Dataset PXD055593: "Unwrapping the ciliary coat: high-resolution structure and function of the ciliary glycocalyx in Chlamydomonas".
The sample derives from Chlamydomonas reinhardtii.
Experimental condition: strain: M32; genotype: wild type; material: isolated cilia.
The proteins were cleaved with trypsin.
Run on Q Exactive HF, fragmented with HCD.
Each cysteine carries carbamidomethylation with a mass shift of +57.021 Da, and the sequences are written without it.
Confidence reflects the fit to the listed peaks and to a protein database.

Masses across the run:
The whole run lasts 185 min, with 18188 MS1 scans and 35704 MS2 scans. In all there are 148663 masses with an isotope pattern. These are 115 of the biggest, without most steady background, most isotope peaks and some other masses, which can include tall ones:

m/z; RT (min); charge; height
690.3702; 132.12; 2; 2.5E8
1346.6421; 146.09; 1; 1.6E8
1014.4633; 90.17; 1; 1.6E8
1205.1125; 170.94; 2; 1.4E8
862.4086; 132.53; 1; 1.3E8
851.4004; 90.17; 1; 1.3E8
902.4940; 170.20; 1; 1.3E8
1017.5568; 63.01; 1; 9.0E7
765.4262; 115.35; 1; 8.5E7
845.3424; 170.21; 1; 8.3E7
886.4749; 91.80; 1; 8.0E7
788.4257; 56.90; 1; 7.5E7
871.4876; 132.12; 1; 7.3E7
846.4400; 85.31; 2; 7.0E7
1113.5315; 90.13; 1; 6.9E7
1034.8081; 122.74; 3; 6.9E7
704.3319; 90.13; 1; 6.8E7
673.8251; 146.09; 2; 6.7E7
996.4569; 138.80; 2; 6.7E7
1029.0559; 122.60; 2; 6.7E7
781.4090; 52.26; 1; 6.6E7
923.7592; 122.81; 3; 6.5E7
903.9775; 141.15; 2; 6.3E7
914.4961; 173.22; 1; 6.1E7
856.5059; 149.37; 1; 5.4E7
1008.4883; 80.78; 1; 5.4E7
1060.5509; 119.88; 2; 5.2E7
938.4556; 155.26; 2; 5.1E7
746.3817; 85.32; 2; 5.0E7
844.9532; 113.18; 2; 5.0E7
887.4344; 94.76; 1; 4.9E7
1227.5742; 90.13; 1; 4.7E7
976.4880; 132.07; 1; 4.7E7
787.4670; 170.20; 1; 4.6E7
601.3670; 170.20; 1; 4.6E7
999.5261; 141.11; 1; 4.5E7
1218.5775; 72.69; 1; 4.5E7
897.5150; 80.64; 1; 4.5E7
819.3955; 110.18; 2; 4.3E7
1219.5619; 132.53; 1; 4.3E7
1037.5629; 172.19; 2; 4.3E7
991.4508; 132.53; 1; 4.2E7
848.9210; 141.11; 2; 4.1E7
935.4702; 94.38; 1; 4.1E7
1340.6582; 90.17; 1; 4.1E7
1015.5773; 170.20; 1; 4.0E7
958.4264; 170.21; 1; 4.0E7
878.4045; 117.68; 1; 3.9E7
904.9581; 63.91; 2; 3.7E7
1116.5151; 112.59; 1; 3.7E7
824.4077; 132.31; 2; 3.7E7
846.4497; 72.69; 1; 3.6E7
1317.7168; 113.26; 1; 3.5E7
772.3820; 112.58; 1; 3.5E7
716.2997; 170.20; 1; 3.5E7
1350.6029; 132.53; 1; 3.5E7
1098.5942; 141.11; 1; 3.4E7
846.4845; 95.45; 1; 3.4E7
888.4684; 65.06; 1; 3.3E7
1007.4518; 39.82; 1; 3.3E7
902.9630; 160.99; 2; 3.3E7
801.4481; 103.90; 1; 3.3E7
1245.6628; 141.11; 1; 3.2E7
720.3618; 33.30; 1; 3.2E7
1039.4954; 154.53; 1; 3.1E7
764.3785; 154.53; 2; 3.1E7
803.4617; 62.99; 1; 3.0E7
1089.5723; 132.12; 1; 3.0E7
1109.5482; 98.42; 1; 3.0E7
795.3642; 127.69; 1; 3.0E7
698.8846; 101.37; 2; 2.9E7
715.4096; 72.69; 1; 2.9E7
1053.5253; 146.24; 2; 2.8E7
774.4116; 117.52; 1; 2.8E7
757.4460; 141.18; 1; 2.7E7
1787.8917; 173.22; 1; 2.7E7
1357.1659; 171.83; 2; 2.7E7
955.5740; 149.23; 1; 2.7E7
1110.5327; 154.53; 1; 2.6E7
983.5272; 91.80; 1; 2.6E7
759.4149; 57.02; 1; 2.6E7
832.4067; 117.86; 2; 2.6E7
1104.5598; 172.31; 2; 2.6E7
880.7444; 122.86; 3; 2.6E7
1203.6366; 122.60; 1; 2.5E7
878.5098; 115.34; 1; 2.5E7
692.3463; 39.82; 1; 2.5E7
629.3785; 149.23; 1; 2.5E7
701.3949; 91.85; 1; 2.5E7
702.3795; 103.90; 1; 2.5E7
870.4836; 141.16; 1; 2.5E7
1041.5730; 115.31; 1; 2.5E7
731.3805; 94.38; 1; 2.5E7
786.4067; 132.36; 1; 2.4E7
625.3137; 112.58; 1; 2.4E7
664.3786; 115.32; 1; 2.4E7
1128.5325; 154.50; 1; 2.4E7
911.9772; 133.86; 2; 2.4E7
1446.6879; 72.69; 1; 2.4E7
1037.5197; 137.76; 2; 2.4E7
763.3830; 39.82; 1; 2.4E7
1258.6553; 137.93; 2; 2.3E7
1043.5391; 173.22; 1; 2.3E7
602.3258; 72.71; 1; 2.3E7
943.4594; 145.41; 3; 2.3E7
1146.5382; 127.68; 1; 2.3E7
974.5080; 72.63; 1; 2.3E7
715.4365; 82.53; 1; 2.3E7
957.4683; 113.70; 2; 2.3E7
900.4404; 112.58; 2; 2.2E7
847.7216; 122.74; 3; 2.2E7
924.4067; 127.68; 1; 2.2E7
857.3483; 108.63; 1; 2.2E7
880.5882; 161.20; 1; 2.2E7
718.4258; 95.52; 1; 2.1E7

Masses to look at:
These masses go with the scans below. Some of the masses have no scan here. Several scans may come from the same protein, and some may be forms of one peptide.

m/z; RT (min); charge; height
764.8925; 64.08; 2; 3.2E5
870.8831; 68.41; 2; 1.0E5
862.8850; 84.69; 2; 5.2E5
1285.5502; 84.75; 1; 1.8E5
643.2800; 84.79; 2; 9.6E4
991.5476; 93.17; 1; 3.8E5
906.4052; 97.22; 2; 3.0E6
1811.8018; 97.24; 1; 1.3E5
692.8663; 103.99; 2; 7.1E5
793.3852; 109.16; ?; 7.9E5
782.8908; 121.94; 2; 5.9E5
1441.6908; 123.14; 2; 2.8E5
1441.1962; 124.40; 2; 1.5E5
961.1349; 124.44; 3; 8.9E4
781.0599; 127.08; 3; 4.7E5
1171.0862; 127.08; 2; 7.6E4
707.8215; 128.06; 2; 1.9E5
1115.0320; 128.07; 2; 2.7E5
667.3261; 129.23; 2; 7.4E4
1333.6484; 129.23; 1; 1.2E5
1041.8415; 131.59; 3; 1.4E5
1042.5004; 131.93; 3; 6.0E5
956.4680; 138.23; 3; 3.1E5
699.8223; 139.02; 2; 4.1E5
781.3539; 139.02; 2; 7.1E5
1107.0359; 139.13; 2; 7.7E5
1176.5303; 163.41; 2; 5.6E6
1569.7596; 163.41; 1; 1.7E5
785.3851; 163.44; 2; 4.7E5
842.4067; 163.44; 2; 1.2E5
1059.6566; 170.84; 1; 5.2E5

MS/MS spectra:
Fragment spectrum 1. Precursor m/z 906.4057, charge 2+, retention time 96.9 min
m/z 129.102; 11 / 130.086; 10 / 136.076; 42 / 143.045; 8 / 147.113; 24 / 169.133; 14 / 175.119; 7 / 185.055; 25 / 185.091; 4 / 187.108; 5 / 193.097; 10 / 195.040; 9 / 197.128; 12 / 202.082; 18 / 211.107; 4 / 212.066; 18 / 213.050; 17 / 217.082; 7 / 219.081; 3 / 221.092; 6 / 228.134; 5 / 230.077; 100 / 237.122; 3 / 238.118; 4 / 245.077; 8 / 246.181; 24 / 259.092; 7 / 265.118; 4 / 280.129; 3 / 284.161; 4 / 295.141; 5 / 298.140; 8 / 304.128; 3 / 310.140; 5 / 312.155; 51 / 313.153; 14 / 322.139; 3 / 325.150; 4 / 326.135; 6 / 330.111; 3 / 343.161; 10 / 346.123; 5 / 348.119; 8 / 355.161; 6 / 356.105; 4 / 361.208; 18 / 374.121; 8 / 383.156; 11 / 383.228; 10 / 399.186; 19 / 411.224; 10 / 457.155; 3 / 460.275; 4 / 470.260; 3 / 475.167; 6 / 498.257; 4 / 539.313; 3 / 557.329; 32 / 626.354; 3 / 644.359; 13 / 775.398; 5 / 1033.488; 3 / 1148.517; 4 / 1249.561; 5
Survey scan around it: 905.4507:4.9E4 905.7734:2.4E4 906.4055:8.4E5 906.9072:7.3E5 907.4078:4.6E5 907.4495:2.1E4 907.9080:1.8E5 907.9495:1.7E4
Proposed peptides:
1. DNLGYTDEEMSPVDVK (prob. 99%)
Identified fragments: 129.10 y1-H2O, 130.09 y1-NH3, 136.08 imm Y, 147.11 y1, 169.13 PV-CO internal, 185.09 SP internal, 193.10 GY-CO internal, 197.13 PV internal, 202.08 a2, 212.07 b2-H2O, 213.05 b2-NH3, 217.08 TD internal, 219.08 MS internal, 221.09 GY internal, 228.13 NL internal, 230.08 b2, 237.12 YT-CO internal, 245.08 DE internal, 246.18 y2, 259.09 EE internal, 265.12 YT internal, 284.16 SPV internal, 304.13 GYT-H2O internal, 312.16 PVD internal, 322.14 GYT internal, 325.15 b3-H2O, 326.14 b3-NH3, 343.16 b3, 346.12 TDE internal, 356.11 DEE-H2O internal, 361.21 y3, 374.12 DEE internal, 383.16 b4-NH3, 399.19 SPVD internal, 411.22 PVDV internal, 460.28 y4, 475.17 TDEE internal, 539.31 y5-H2O, 557.33 y5, 626.35 y6-H2O, 644.36 y6, 775.40 y7, 1033.49 y9, 1148.52 y10, 1249.56 y11

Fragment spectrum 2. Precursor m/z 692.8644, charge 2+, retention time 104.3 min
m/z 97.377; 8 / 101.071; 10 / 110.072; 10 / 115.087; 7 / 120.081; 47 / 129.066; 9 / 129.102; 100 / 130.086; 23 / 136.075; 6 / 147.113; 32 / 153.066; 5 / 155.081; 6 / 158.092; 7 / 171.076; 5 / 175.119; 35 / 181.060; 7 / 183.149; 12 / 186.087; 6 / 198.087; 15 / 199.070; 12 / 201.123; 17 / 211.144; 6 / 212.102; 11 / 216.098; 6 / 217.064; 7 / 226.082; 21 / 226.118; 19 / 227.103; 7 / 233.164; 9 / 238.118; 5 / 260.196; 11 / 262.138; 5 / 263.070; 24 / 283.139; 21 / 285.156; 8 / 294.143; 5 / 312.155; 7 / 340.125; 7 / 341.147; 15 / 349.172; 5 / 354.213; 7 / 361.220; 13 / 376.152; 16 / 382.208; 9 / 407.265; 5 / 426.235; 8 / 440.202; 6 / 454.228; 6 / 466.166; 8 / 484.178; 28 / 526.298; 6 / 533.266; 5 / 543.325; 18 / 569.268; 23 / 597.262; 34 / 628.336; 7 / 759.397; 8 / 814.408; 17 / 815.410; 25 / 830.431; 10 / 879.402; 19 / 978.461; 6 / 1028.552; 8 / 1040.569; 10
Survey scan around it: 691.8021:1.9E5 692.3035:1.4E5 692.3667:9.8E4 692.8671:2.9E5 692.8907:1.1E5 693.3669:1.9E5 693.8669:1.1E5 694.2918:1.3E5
Proposed peptides:
1. QD[Dehydrated]NSGIPQGVFIK (prob. 55%)
2. QDNS[Dehydrated]GIPQGVFIK (prob. 30%)
3. another sequence or form (prob. 15%)
The peaks do not settle the modification site.
Identified fragments for the leading candidate: 101.07 a1, 120.08 imm F, 129.10 y1-H2O, 130.09 y1-NH3, 147.11 y1, 198.09 a2, 226.08 b2, 260.20 y2, 283.14 PQG internal, 285.16 QGV internal, 340.13 b3, 382.21 PQGV internal, 407.27 y3, 466.17 b5-H2O, 484.18 b5, 569.27 a6, 597.26 b6, 879.40 b9, 978.46 b10

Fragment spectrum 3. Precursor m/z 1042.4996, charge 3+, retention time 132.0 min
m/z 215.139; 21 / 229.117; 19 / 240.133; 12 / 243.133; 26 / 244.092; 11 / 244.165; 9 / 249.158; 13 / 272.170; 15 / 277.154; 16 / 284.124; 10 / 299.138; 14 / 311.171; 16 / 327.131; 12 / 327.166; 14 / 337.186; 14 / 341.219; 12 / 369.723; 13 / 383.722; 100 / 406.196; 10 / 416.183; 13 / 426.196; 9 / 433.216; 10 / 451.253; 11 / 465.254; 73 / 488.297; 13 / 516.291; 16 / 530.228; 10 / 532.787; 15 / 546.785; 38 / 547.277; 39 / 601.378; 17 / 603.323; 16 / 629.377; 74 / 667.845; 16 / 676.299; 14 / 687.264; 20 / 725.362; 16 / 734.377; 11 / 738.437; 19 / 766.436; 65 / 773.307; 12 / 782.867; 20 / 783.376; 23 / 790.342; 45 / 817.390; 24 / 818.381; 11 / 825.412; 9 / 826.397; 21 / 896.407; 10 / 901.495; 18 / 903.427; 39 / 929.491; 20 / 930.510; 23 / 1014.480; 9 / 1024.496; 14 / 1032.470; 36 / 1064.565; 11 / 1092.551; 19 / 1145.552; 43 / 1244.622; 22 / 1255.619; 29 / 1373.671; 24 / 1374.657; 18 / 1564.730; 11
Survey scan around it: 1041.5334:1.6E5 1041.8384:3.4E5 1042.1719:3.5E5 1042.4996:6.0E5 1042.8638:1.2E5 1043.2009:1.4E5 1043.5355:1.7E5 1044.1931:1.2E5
Proposed peptides:
1. RPYVLHYYLEDDSVEVLEINENNSGR isolated at M+2 (prob. 90%)
Identified fragments: 215.14 LE-CO internal, 229.12 VE internal, 243.13 LE internal, 244.09 NE internal, 249.16 YL-CO internal, 277.15 YL internal, 299.14 YY-CO internal, 327.13 YY internal, 383.72 b6 2+, 406.20 YLE internal, 416.18 y4-NH3, 433.22 y4, 465.25 b7 2+, 488.30 a4, 516.29 b4, 530.23 y5-NH3, 546.79 b8 2+, 601.38 a5, 603.32 b9 2+, 629.38 b5, 667.85 b10 2+, 676.30 y6, 725.36 b11 2+, 738.44 a6, 766.44 b6, 773.31 y7-NH3, 782.87 b12 2+, 790.34 y7, 817.39 b13-H2O 2+, 826.40 b13 2+, 903.43 y8, 929.49 b7, 1032.47 y9, 1064.57 a8, 1092.55 b8, 1145.55 y10, 1244.62 y11, 1373.67 y12, 1564.73 b12

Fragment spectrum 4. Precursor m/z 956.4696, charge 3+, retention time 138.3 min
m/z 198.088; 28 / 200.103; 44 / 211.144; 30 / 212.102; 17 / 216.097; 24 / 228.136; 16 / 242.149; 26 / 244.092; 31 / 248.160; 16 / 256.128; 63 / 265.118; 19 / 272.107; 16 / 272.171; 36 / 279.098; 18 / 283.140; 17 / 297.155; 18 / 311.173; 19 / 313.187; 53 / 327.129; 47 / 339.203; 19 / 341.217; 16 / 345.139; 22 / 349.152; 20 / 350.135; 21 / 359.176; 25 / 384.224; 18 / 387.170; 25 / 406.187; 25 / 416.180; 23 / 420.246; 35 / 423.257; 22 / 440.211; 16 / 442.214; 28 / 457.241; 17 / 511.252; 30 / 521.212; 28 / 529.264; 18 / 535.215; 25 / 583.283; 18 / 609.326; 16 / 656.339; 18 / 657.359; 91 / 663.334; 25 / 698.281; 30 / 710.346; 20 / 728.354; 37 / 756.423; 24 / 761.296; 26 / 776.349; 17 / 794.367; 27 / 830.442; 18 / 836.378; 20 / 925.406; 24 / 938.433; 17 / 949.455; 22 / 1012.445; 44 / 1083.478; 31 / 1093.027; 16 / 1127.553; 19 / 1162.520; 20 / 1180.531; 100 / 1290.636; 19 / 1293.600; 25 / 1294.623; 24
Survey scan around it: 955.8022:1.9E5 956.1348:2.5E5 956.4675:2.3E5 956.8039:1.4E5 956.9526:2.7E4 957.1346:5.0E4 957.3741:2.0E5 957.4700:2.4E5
Proposed peptides:
1. IAQATDGALASGAMGTGVLPASMMQDTATK isolated at M+2 (prob. 90%)
Identified fragments: 198.09 ASG-H2O internal, 216.10 ASG internal, 242.15 GAL internal, 244.09 DGA internal, 248.16 y2, 256.13 PAS internal, 313.19 b3, 327.13 QDT-H2O internal, 345.14 QDT internal, 384.22 b4, 387.17 PASM internal, 416.18 QATD internal, 420.25 y4, 583.28 b6-NH3, 663.33 y6, 710.35 b8-H2O, 728.35 b8, 776.35 y7-H2O, 794.37 y7, 925.41 y8, 1012.45 y9, 1083.48 y10, 1127.55 b13, 1162.52 y11-H2O, 1180.53 y11, 1293.60 y12

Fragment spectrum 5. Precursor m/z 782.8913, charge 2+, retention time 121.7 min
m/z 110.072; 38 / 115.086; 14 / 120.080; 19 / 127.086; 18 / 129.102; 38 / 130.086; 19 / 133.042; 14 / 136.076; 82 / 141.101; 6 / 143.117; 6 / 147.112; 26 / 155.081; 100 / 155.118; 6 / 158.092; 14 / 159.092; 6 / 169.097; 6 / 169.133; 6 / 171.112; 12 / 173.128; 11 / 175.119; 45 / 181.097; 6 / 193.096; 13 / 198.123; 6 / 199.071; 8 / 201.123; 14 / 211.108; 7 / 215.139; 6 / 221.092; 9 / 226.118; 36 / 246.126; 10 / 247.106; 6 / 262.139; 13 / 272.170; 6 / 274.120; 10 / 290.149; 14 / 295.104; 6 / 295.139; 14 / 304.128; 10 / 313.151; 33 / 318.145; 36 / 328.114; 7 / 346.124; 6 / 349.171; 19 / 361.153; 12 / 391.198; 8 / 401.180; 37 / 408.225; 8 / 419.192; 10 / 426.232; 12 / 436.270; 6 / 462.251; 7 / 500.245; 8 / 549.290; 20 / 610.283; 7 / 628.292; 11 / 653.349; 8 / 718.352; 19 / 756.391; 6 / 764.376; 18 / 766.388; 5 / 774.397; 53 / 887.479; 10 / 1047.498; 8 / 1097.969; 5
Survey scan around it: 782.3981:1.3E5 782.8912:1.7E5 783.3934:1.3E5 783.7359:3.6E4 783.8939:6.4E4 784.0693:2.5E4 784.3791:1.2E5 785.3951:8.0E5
Proposed peptides:
1. PGYTVCLPQSLSDK (prob. 99%)
Identified fragments: 127.09 a2, 129.10 y1-H2O, 130.09 y1-NH3, 133.04 imm C(cam), 136.08 imm Y, 147.11 y1, 155.08 b2, 173.13 TV-CO internal, 193.10 GY-CO internal, 198.12 PQ-CO internal, 201.12 TV internal, 221.09 GY internal, 226.12 PQ internal, 246.13 CL-CO internal, 262.14 y2, 274.12 CL internal, 290.15 a3, 295.14 PQS-H2O internal, 313.15 PQS internal, 318.15 b3, 349.17 y3, 361.15 TVC internal, 391.20 a4, 401.18 b4-H2O, 419.19 b4, 426.23 LPQS internal, 462.25 y4, 500.25 b5-H2O, 549.29 y5, 628.29 PQSLSD internal, 756.39 y7-H2O, 774.40 y7, 887.48 y8

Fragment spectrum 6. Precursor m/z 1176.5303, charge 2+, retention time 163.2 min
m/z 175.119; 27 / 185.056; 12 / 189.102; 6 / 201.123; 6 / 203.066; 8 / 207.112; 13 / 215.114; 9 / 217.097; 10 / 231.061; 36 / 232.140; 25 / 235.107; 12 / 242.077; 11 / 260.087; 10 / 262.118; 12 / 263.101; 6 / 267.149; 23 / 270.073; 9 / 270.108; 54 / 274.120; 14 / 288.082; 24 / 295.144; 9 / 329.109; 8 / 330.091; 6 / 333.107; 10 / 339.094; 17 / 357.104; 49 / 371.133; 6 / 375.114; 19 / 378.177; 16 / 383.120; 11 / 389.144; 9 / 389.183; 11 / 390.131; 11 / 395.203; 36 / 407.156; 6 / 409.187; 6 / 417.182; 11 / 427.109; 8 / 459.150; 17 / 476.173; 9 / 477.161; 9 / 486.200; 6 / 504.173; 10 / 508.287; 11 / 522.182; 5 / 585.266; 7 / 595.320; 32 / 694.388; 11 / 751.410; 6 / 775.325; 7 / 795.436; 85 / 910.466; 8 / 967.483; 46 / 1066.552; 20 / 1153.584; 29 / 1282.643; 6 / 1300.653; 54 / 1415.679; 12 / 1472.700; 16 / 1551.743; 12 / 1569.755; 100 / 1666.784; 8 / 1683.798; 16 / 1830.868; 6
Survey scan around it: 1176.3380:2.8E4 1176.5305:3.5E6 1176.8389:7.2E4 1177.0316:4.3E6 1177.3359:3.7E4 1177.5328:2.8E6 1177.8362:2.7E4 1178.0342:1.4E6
Proposed peptides:
1. DDGSFFNPGDFSVGDTVSIYGR (prob. 99%)
Identified fragments: 175.12 y1, 201.12 TV internal, 203.07 a2, 207.11 SF-CO internal, 215.11 y2-NH3, 217.10 SF-H2O internal, 231.06 b2, 232.14 y2, 235.11 SF internal, 260.09 a3, 262.12 FN internal, 263.10 DF internal, 267.15 FF-CO internal, 270.07 b3-H2O, 270.11 PGD internal, 288.08 b3, 295.14 FF internal, 357.10 b4-H2O, 375.11 b4, 378.18 y3-NH3, 395.20 y3, 407.16 DGSF internal, 409.19 FFN internal, 504.17 b5-H2O, 508.29 y4, 522.18 b5, 595.32 y5, 694.39 y6, 795.44 y7, 910.47 y8, 967.48 y9, 1066.55 y10, 1153.58 y11, 1282.64 y12-H2O, 1300.65 y12, 1415.68 y13, 1472.70 y14, 1551.74 y15-H2O, 1569.76 y15, 1666.78 y16-NH3, 1683.80 y16, 1830.87 y17

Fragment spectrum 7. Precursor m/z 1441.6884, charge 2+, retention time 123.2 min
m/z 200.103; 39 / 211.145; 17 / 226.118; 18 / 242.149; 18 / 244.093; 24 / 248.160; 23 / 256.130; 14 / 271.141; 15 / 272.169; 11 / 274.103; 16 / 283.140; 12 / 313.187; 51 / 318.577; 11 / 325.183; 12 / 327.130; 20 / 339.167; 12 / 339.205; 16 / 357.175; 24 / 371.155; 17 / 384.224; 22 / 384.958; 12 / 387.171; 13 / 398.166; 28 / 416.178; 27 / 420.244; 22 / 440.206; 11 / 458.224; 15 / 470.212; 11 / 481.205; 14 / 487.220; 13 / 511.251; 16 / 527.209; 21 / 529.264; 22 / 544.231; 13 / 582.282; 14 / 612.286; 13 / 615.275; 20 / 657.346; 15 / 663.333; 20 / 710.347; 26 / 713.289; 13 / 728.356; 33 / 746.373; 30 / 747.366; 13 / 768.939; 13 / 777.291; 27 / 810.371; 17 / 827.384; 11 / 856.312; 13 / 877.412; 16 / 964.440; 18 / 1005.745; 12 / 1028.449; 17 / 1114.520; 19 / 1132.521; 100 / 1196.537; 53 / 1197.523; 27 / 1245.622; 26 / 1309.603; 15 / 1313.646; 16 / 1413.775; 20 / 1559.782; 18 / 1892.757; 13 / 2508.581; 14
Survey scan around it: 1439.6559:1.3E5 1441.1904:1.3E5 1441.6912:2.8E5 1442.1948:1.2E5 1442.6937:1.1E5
Proposed peptides:
1. IAQATDGALASGAMGTGVLPASMM[Oxidation]QDTATK isolated at M+1 (prob. 85%)
2. another sequence or form (prob. 15%)
Identified fragments: 242.15 GAL internal, 244.09 DGA internal, 248.16 y2, 256.13 PAS internal, 271.14 AQA internal, 274.10 TDG internal, 313.19 b3, 357.18 DGAL internal, 384.22 b4, 387.17 PASM internal, 416.18 QATD internal, 420.24 y4, 582.28 b6-H2O, 663.33 y6, 710.35 b8-H2O, 728.36 b8, 746.37 y7-CH4SO, 810.37 y7, 877.41 y8-CH4SO, 964.44 y9-CH4SO, 1028.45 y9, 1132.52 y24-H2O 2+, 1196.54 y11, 1245.62 y12-CH4SO, 1309.60 y12, 1559.78 y16-CH4SO

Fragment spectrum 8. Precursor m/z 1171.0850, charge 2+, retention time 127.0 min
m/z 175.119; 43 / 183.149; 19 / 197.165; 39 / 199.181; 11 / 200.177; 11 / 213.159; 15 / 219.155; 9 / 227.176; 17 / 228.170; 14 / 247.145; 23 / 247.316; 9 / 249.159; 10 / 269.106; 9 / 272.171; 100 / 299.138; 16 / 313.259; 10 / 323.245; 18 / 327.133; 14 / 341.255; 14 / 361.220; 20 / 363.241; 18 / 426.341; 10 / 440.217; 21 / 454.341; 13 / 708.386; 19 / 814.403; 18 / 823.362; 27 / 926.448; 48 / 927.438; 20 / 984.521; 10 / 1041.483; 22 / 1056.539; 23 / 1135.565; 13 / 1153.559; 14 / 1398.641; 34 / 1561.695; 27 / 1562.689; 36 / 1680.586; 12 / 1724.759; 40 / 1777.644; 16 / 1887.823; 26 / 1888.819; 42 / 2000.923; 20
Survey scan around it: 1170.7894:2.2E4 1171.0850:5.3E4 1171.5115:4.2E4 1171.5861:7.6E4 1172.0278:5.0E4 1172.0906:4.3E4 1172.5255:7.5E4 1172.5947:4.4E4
Proposed peptides:
1. KVILYYYLEDDSMHVAEPR (prob. 99%)
Identified fragments: 175.12 y1, 199.18 IL-CO internal, 200.18 a2, 213.16 VI internal, 227.18 IL internal, 228.17 b2, 269.11 MH internal, 272.17 y2, 299.14 YY-CO internal, 313.26 a3, 323.25 b3-H2O, 327.13 YY internal, 341.26 b3, 426.34 a4, 440.22 LYY internal, 454.34 b4, 708.39 y6, 926.45 y8, 1041.48 y9, 1398.64 y12, 1561.70 y13, 1562.69 y13 M+1, 1724.76 y14, 1887.82 y15, 1888.82 y15 M+1, 2000.92 y16

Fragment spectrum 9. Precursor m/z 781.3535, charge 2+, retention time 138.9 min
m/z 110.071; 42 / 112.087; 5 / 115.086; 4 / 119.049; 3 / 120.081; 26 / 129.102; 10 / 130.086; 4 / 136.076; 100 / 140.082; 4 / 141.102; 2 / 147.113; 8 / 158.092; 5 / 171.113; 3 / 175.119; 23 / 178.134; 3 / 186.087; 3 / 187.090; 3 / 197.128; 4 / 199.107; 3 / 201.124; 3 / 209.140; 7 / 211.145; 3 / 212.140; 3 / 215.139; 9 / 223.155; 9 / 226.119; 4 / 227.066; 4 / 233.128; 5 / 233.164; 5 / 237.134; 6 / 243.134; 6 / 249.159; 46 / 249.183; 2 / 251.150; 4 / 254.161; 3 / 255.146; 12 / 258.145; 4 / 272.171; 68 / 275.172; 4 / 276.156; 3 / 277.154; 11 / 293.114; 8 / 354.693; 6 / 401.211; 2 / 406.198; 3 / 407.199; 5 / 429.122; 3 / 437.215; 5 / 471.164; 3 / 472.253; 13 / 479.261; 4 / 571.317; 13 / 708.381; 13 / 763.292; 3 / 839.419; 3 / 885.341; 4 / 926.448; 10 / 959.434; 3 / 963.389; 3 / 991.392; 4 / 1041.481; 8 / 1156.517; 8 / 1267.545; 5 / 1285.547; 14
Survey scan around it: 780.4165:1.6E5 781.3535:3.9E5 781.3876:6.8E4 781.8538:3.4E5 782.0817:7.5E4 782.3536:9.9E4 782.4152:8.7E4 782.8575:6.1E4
Against scan 8, the neutral mass is about 779.46 Da lighter. The peaks in common include that scan's y1, y2, y6, y8 and y9.
Proposed peptides:
1. YLEDDSMHVAEPR (prob. 99%)
Identified fragments: 110.07 imm H, 112.09 imm R-NH3, 136.08 imm Y, 158.09 y1-NH3, 171.11 VA internal, 175.12 y1, 209.14 HV-CO internal, 215.14 LE-CO internal, 237.13 HV internal, 243.13 LE internal, 249.16 a2, 254.16 y2-H2O, 255.15 y2-NH3, 272.17 y2, 277.15 b2, 354.69 y6 2+, 401.21 y3, 406.20 b3, 437.22 HVAE internal, 471.16 DSMH internal, 472.25 y4, 571.32 y5, 708.38 y6, 839.42 y7, 926.45 y8, 963.39 a8, 991.39 b8, 1041.48 y9, 1156.52 y10, 1267.55 y11-H2O, 1285.55 y11

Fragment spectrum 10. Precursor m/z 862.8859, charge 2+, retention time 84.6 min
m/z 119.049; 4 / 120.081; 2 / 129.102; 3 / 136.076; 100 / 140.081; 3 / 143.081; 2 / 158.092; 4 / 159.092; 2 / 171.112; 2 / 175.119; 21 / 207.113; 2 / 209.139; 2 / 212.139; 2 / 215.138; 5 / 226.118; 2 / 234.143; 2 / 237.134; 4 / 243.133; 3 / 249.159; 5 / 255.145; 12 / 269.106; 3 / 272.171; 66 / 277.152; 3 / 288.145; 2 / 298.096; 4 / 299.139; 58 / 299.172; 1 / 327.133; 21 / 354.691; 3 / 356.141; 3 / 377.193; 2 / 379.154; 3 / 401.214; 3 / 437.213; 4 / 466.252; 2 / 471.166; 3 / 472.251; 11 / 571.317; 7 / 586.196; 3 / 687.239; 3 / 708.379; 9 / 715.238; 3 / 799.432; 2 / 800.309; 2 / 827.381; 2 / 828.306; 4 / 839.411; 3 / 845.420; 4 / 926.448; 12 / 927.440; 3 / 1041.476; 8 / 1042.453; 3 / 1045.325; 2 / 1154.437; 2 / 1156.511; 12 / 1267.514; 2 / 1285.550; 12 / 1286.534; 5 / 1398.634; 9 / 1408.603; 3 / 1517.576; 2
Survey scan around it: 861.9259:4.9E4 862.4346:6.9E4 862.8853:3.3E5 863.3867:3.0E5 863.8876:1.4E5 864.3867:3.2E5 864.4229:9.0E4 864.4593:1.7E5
Compared with scan 9, this peptide measures about 163.06 Da heavier. Recurring here: that scan's y4, y5, y6, y7, y8, y9, y10 and y11. Moved by the same mass: scan 9's b8 to 1154.44 (b9 here).
Proposed peptides:
1. YYLEDDSMHVAEPR (prob. 99%)
Identified fragments: 136.08 imm Y, 158.09 y1-NH3, 171.11 VA internal, 175.12 y1, 209.14 HV-CO internal, 215.14 LE-CO internal, 237.13 HV internal, 243.13 LE internal, 249.16 YL-CO internal, 255.15 y2-NH3, 269.11 MH internal, 272.17 y2, 277.15 YL internal, 299.14 a2, 327.13 b2, 356.14 SMH internal, 401.21 y3, 437.21 HVAE internal, 471.17 DSMH internal, 472.25 y4, 571.32 y5, 708.38 y6, 839.41 y7, 926.45 y8, 1041.48 y9, 1154.44 b9, 1156.51 y10, 1285.55 y11, 1398.63 y12

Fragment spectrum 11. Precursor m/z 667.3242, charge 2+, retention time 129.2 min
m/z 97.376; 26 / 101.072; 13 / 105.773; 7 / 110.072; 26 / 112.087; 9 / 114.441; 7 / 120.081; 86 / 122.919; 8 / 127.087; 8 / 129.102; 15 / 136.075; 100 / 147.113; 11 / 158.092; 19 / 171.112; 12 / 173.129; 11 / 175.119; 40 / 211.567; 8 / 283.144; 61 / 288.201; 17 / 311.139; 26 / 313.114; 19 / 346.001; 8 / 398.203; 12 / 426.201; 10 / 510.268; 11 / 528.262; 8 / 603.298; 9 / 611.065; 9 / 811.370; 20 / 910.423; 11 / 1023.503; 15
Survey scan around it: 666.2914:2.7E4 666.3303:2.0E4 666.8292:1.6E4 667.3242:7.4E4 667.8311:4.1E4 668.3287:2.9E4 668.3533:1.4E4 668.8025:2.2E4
Proposed peptides:
1. FYLVDADSFTR (prob. 99%)
Identified fragments: 112.09 imm R-NH3, 120.08 imm F, 136.08 imm Y, 158.09 y1-NH3, 175.12 y1, 283.14 a2, 311.14 b2, 510.27 y4, 811.37 y7, 910.42 y8, 1023.50 y9

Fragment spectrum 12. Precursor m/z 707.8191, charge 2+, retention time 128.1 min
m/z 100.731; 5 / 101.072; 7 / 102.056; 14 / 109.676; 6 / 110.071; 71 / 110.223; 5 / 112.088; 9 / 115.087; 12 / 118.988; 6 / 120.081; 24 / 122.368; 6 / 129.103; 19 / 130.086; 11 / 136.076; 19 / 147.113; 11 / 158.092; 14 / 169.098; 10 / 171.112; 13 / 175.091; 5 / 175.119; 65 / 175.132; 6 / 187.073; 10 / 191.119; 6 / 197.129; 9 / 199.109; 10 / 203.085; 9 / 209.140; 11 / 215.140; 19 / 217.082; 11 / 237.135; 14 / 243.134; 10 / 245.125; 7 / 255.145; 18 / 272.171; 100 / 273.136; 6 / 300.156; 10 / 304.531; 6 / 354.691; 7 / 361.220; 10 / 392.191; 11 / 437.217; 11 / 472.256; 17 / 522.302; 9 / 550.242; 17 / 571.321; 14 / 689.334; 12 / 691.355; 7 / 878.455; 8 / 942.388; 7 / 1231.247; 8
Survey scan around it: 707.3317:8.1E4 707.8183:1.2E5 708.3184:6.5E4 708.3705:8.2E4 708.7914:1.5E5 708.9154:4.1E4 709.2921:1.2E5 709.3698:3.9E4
Relative to scan 9, the neutral mass is about 147.07 Da lighter. Shared peaks include scan 9's y1, y2, y4, y5 and y6 2+.
Proposed peptides:
1. LEDDSM[Oxidation]HVAEPR (prob. 99%)
Identified fragments: 102.06 imm E, 110.07 imm H, 112.09 imm R-NH3, 158.09 y1-NH3, 171.11 VA internal, 175.12 y1, 209.14 HV-CO internal, 215.14 a2, 237.14 HV internal, 243.13 b2, 255.15 y2-NH3, 272.17 y2, 300.16 VAE internal, 354.69 y6 2+, 437.22 HVAE internal, 472.26 y4, 571.32 y5, 691.36 y6-NH3

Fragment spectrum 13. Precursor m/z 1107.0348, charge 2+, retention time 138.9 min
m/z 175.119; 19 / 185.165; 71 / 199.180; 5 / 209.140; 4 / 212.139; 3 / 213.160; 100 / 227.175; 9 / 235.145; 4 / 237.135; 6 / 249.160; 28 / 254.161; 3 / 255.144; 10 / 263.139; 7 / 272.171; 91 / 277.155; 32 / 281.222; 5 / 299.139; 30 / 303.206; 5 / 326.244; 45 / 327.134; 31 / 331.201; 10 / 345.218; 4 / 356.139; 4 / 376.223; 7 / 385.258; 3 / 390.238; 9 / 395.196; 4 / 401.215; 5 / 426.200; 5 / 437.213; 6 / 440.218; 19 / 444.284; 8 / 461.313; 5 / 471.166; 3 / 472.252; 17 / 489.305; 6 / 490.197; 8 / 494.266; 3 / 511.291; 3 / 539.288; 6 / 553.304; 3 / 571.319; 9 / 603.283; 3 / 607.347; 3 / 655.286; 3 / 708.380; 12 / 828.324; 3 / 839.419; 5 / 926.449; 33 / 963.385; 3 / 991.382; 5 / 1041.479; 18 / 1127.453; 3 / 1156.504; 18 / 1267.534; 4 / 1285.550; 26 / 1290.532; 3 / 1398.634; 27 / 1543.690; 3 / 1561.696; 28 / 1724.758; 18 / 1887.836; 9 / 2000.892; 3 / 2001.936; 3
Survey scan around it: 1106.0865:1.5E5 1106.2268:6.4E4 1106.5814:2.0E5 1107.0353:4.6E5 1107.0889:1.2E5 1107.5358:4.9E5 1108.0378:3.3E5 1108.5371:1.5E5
Compared with scan 8, this peptide measures about 128.10 Da lighter. Recurring here: scan 8's y6, y8, y9, y12, y13, y14, y15 and y16. Shifted by that mass: that scan's b3 to 213.16 (b2 here), b4 to 326.24 (b3 here).
Proposed peptides:
1. VILYYYLEDDSMHVAEPR (prob. 99%)
Identified fragments: 175.12 y1, 185.17 a2, 199.18 IL-CO internal, 209.14 HV-CO internal, 213.16 b2, 227.18 IL internal, 237.14 HV internal, 249.16 LY-CO internal, 254.16 y2-H2O, 255.14 y2-NH3, 272.17 y2, 277.16 LY internal, 299.14 YY-CO internal, 326.24 b3, 327.13 YY internal, 356.14 SMH internal, 390.24 ILY internal, 401.22 y3, 437.21 HVAE internal, 440.22 LYY internal, 461.31 a4, 471.17 DSMH internal, 472.25 y4, 489.31 b4, 490.20 YYY internal, 553.30 y5-H2O, 571.32 y5, 603.28 LYYY internal, 708.38 y6, 839.42 y7, 926.45 y8, 1041.48 y9, 1156.50 y10, 1267.53 y11-H2O, 1285.55 y11, 1398.63 y12, 1543.69 y13-H2O, 1561.70 y13, 1724.76 y14, 1887.84 y15, 2000.89 y16

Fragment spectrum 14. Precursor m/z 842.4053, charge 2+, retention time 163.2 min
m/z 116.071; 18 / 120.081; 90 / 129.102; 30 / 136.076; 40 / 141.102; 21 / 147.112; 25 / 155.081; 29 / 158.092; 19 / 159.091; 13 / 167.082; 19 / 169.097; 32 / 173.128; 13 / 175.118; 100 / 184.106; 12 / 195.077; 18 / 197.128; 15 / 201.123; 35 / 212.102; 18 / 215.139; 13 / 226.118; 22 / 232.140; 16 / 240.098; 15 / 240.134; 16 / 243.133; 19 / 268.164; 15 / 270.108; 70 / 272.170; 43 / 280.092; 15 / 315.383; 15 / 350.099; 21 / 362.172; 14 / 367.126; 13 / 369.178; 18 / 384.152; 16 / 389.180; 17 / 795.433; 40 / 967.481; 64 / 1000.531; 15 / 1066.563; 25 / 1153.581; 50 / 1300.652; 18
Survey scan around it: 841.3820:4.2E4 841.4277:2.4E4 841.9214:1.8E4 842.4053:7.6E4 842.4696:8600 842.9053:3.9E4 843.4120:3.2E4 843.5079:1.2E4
Relative to scan 6, the neutral mass is about 668.25 Da lighter. Shared peaks include scan 6's y1, y2, y7, y9, y11 and y12.
Proposed peptides:
1. NPGDFSVGDTVSIYGR (prob. 99%)
Identified fragments: 120.08 imm F, 136.08 imm Y, 155.08 PG internal, 158.09 y1-NH3, 173.13 TV-CO internal, 175.12 y1, 184.11 a2, 195.08 b2-NH3, 201.12 TV internal, 212.10 b2, 232.14 y2, 270.11 PGD internal, 367.13 b4-NH3, 384.15 b4, 795.43 y7, 967.48 y9, 1153.58 y11, 1300.65 y12

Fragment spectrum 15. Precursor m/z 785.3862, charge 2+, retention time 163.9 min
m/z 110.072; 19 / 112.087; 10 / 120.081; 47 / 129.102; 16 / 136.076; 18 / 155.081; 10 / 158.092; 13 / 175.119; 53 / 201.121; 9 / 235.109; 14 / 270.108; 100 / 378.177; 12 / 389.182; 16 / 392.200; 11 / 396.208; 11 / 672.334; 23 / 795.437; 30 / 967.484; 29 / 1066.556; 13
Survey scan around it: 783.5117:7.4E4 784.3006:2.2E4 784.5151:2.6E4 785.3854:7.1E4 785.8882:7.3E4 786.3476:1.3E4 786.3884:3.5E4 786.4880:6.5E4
Against scan 14, this peptide measures about 114.04 Da lighter. The two peak together, so the shorter may have broken off the longer in the ion source. Recurring here: that scan's y1, y7 and y9. Moved by the same mass: that scan's b4 to 270.11 (b3 here).
Proposed peptides:
1. PGDFSVGDTVSIYGR (prob. 90%)
Identified fragments: 112.09 imm R-NH3, 120.08 imm F, 136.08 imm Y, 155.08 b2, 158.09 y1-NH3, 175.12 y1, 201.12 TV internal, 235.11 FS internal, 270.11 b3, 378.18 y3-NH3, 795.44 y7, 967.48 y9, 1066.56 y10

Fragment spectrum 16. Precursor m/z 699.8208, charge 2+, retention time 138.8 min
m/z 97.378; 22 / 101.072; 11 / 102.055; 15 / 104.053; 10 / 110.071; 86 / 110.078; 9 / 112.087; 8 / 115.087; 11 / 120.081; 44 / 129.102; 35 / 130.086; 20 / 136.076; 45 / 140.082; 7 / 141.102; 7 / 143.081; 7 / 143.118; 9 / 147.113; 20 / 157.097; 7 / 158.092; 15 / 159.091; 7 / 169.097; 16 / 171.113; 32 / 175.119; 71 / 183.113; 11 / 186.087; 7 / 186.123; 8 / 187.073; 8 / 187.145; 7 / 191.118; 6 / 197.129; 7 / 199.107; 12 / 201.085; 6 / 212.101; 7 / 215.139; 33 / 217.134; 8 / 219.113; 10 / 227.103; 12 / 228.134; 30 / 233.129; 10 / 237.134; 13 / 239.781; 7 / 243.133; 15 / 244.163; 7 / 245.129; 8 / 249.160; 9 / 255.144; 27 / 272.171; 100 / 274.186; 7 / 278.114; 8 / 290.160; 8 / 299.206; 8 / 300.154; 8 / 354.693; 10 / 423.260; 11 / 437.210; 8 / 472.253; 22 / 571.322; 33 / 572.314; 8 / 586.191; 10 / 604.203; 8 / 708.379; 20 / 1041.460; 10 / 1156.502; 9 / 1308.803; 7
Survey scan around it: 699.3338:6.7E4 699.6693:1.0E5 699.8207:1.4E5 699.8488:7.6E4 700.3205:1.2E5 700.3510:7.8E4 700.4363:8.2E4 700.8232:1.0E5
Relative to scan 12, this peptide measures about 16.00 Da lighter. Recurring here: scan 12's b2, y1, y2, y4, y5 and y6 2+.
Proposed peptides:
1. LEDDSMHVAEPR (prob. 99%)
Identified fragments: 102.06 imm E, 104.05 imm M, 110.07 imm H, 112.09 imm R-NH3, 143.12 VA-CO internal, 158.09 y1-NH3, 171.11 VA internal, 175.12 y1, 199.11 EP-CO internal, 201.09 AE internal, 215.14 a2, 227.10 EP internal, 237.13 HV internal, 243.13 b2, 255.14 y2-NH3, 272.17 y2, 300.15 VAE internal, 354.69 y6 2+, 437.21 HVAE internal, 472.25 y4, 571.32 y5, 708.38 y6, 1156.50 y10

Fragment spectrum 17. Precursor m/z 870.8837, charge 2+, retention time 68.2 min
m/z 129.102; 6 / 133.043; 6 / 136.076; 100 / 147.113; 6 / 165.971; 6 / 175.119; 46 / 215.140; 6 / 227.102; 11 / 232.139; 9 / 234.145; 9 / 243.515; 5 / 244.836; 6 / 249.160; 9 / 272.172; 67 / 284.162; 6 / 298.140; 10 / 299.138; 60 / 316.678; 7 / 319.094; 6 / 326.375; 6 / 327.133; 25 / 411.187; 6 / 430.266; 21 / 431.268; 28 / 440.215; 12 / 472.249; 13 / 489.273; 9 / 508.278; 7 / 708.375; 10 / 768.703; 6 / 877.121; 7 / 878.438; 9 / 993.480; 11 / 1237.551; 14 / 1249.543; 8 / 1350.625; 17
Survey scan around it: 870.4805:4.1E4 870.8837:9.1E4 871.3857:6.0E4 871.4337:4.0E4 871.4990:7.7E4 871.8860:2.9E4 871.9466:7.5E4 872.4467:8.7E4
Against scan 10, the neutral mass is about 16.00 Da heavier. Shared peaks include that scan's b2, y1, y2, y4 and y6.
Proposed peptides:
1. YYLEDDSM[Oxidation]HVAEPR (prob. 75%)
2. another sequence or form (prob. 25%)
Identified fragments: 136.08 imm Y, 175.12 y1, 227.10 EP internal, 272.17 y2, 298.14 AEP internal, 299.14 a2, 327.13 b2, 440.22 b3, 472.25 y4, 708.38 y6, 1350.63 y12-CH4SO

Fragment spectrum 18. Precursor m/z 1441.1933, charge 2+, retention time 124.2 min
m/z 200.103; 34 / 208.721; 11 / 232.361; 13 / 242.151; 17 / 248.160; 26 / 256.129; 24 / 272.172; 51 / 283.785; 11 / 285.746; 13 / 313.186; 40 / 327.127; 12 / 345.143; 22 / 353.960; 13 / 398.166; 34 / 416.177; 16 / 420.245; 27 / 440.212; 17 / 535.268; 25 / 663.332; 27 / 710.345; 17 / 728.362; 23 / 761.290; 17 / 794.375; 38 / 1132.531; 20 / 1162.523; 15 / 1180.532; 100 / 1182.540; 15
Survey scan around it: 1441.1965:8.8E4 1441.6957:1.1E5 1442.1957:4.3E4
Proposed peptides:
1. IAQATDGALASGAM[Oxidation]GTGVLPASMMQDTATK (prob. 90%)
Identified fragments: 200.10 AQ internal, 242.15 GAL internal, 248.16 y2, 256.13 PAS internal, 313.19 b3, 327.13 QDT-H2O internal, 345.14 QDT internal, 416.18 QATD internal, 420.25 y4, 535.27 y5, 663.33 y6, 710.35 b8-H2O, 728.36 b8, 794.38 y7, 1132.53 y24-H2O 2+, 1162.52 y11-H2O, 1180.53 y11

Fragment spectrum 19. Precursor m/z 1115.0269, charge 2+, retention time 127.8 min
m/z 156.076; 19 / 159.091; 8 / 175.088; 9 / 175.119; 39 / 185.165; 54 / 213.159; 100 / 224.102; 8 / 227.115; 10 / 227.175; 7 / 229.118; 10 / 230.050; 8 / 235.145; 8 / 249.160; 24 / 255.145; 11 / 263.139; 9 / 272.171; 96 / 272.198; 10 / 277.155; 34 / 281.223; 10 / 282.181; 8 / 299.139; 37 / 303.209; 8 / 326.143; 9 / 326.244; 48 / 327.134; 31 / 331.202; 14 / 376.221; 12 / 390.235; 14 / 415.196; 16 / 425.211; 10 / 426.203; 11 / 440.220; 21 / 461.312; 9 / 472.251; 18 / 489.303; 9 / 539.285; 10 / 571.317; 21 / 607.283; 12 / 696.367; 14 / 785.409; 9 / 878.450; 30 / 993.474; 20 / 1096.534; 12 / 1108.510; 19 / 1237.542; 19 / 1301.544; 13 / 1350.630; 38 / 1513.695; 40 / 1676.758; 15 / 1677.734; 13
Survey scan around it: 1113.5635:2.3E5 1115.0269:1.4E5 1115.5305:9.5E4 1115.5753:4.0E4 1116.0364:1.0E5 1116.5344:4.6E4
Relative to scan 13, the neutral mass is about 15.98 Da heavier. Recurring here: scan 13's b2, b3, b4, y1, y2, y4 and y5. Shifted by that mass: that scan's y11 to 1301.54.
Proposed peptides:
1. VILYYYLEDDSM[Oxidation]HVAEPR (prob. 90%)
Identified fragments: 175.12 y1, 185.17 a2, 213.16 b2, 255.15 y2-NH3, 272.17 y2, 326.24 b3, 440.22 LYY internal, 461.31 a4, 472.25 y4, 489.30 b4, 571.32 y5, 878.45 y8-CH4SO, 993.47 y9-CH4SO, 1237.54 y11-CH4SO, 1301.54 y11, 1350.63 y12-CH4SO, 1513.70 y13-CH4SO, 1676.76 y14-CH4SO

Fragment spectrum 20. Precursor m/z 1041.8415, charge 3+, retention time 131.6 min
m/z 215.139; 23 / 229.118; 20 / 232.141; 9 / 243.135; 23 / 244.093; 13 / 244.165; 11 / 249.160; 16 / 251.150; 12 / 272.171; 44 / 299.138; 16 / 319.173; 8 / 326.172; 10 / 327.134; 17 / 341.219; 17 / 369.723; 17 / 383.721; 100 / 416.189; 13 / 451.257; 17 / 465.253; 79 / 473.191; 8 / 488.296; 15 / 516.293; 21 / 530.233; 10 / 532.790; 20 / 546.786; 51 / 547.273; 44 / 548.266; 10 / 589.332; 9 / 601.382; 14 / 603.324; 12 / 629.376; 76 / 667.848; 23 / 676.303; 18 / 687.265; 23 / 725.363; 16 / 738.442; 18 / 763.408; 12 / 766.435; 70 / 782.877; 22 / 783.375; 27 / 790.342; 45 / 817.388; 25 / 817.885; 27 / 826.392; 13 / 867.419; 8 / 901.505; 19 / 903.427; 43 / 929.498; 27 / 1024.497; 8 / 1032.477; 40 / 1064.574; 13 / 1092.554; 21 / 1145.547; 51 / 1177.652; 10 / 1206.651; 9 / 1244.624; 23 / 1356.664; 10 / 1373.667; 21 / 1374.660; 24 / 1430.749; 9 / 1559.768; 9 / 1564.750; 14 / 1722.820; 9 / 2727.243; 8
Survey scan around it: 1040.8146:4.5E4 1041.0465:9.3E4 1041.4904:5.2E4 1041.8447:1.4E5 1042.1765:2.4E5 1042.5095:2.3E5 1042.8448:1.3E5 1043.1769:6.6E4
Proposed peptides:
1. RPYVLHYYLEDDSVEVLEINENNSGR (prob. 99%)
Identified fragments: 215.14 LE-CO internal, 229.12 VE internal, 232.14 y2, 243.14 LE internal, 244.09 NE internal, 251.15 LH internal, 299.14 YY-CO internal, 319.17 y3, 327.13 YY internal, 383.72 b6 2+, 416.19 y4-NH3, 465.25 b7 2+, 473.19 LEDD internal, 488.30 a4, 516.29 b4, 530.23 y5-NH3, 546.79 b8 2+, 601.38 a5, 603.32 b9 2+, 629.38 b5, 667.85 b10 2+, 676.30 y6, 725.36 b11 2+, 738.44 a6, 766.44 b6, 782.88 b12 2+, 783.38 b12 2+ M+1, 790.34 y7, 817.39 b13-H2O 2+, 817.89 b13-NH3 2+, 826.39 b13 2+, 867.42 b14-NH3 2+, 901.51 a7, 903.43 y8, 929.50 b7, 1032.48 y9, 1064.57 a8, 1092.55 b8, 1145.55 y10, 1244.62 y11, 1373.67 y12, 1374.66 y12 M+1, 1559.77 y14, 1564.75 b12

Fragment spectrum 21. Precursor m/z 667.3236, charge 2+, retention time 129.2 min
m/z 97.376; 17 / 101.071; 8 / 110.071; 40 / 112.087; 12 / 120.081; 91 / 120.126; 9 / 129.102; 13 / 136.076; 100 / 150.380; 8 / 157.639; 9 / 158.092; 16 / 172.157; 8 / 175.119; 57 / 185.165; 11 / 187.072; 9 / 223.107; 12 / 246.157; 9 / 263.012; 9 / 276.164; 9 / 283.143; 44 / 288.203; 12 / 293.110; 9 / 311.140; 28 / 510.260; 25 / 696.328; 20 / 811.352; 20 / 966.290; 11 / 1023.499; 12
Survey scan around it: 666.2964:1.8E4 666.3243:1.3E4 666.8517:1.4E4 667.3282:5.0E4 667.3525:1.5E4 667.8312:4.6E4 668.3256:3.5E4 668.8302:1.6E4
Same precursor as scan 11 and at about the same time. Recurring here: scan 11's b2, y1, y4, y7 and y9.
Proposed peptides:
1. FYLVDADSFTR (prob. 99%)
Identified fragments: 112.09 imm R-NH3, 120.08 imm F, 136.08 imm Y, 158.09 y1-NH3, 175.12 y1, 187.07 DA internal, 276.16 y2, 283.14 a2, 311.14 b2, 510.26 y4, 696.33 y6, 811.35 y7, 1023.50 y9

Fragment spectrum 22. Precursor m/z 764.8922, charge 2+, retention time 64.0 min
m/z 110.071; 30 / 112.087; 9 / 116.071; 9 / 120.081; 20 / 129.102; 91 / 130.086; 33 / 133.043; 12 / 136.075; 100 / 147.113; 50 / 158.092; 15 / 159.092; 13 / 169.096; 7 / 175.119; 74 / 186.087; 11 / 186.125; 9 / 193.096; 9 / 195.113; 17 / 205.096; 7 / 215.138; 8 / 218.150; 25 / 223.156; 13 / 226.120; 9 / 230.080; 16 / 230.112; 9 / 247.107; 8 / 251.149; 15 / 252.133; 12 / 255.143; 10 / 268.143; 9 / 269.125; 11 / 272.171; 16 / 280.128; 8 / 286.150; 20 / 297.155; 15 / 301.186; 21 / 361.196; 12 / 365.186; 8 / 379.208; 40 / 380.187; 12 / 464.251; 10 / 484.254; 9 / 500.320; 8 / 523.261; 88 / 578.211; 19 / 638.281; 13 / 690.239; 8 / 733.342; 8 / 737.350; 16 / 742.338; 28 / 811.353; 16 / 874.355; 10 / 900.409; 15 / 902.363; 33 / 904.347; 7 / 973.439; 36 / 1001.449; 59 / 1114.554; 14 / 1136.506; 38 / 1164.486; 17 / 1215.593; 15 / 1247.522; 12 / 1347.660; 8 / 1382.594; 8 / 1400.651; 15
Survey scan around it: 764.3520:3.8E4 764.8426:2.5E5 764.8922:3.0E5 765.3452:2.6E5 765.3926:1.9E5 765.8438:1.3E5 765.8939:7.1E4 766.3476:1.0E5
Proposed peptides:
1. KGQTLTYVN[Deamidated]GYQR (prob. 99%)
Identified fragments: 112.09 imm R-NH3, 136.08 imm Y, 158.09 y1-NH3, 169.10 b2-NH3, 175.12 y1, 186.13 b2, 286.15 y2-NH3, 297.16 b3-NH3, 523.26 y4, 638.28 y5, 737.35 y6, 900.41 y7, 1001.45 y8, 1114.55 y9, 1215.59 y10, 1400.65 y12

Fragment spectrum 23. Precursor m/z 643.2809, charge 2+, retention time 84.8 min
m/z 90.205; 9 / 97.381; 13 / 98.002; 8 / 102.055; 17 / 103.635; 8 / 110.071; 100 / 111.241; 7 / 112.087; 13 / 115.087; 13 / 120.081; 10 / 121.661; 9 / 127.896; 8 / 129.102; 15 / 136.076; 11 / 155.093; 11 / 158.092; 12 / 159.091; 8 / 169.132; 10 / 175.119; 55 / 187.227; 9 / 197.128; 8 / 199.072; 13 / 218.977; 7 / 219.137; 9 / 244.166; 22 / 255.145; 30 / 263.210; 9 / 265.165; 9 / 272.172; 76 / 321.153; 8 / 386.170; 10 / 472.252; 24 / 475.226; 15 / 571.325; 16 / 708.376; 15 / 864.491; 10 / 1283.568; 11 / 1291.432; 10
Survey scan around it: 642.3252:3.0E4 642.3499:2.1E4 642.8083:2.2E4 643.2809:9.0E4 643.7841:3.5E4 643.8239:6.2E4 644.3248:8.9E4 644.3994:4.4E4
Relative to scan 16, this peptide measures about 113.08 Da lighter. The peaks in common include scan 16's y1, y2, y4, y5 and y6.
Proposed peptides:
1. EDDSMHVAEPR (prob. 99%)
Identified fragments: 102.06 a1, 110.07 imm H, 112.09 imm R-NH3, 158.09 y1-NH3, 175.12 y1, 255.15 y2-NH3, 272.17 y2, 472.25 y4, 571.33 y5, 708.38 y6

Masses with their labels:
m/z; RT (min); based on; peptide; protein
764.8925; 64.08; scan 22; KGQTLTYVN[Deamidated]GYQR; RIB72 protein (Q8LKK4)
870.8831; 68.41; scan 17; YYLEDDSM[Oxidation]HVAEPR (uncertain); RIB72 protein (Q8LKK4), if the peptide is right
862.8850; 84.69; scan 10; YYLEDDSMHVAEPR; RIB72 protein (Q8LKK4)
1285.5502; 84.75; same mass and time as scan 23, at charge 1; EDDSMHVAEPR; RIB72 protein (Q8LKK4)
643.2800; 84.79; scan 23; EDDSMHVAEPR; RIB72 protein (Q8LKK4)
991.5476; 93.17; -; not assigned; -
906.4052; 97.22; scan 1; DNLGYTDEEMSPVDVK; RIB72 protein (Q8LKK4)
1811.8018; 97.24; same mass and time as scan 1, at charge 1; DNLGYTDEEMSPVDVK; RIB72 protein (Q8LKK4)
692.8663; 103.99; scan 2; QD[Dehydrated]NSGIPQGVFIK (site uncertain); RIB72 protein (Q8LKK4)
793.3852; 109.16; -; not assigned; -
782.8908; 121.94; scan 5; PGYTVCLPQSLSDK; RIB72 protein (Q8LKK4)
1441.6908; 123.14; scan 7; IAQATDGALASGAMGTGVLPASMM[Oxidation]QDTATK isolated at M+1; RIB72 protein (Q8LKK4)
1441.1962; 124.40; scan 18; IAQATDGALASGAM[Oxidation]GTGVLPASMMQDTATK; RIB72 protein (Q8LKK4)
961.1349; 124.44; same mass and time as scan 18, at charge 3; IAQATDGALASGAM[Oxidation]GTGVLPASMMQDTATK; RIB72 protein (Q8LKK4)
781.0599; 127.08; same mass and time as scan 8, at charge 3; KVILYYYLEDDSMHVAEPR; RIB72 protein (Q8LKK4)
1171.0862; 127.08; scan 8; KVILYYYLEDDSMHVAEPR; RIB72 protein (Q8LKK4)
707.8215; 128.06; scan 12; LEDDSM[Oxidation]HVAEPR; RIB72 protein (Q8LKK4)
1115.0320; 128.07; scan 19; VILYYYLEDDSM[Oxidation]HVAEPR; RIB72 protein (Q8LKK4)
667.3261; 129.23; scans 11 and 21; FYLVDADSFTR; RIB72 protein (Q8LKK4)
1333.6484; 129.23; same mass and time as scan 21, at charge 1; FYLVDADSFTR; RIB72 protein (Q8LKK4)
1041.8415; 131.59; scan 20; RPYVLHYYLEDDSVEVLEINENNSGR; RIB72 protein (Q8LKK4)
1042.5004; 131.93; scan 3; RPYVLHYYLEDDSVEVLEINENNSGR isolated at M+2; RIB72 protein (Q8LKK4)
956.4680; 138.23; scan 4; IAQATDGALASGAMGTGVLPASMMQDTATK isolated at M+2; RIB72 protein (Q8LKK4)
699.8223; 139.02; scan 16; LEDDSMHVAEPR; RIB72 protein (Q8LKK4)
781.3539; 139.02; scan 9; YLEDDSMHVAEPR; RIB72 protein (Q8LKK4)
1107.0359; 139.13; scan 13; VILYYYLEDDSMHVAEPR; RIB72 protein (Q8LKK4)
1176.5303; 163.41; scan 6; DDGSFFNPGDFSVGDTVSIYGR; RIB72 protein (Q8LKK4)
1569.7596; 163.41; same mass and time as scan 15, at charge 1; PGDFSVGDTVSIYGR; RIB72 protein (Q8LKK4)
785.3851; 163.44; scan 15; PGDFSVGDTVSIYGR; RIB72 protein (Q8LKK4)
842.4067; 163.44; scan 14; NPGDFSVGDTVSIYGR; RIB72 protein (Q8LKK4)
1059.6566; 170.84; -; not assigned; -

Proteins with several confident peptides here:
- Scans 1, 2, 3, 4, 5, 6, 7, 8, 9, 10, 11, 12, 13, 14, 15, 16, 18, 19, 20, 21, 22 and 23: 16 peptides of RIB72 protein (CHLRE_02g091700v5, Q8LKK4). These scans cover residues 12-25, 29-41, 55-84, 118-149, 156-177, 179-189, 290-315 and 381-396 of its 635 residues. Scan 17 may belong here too.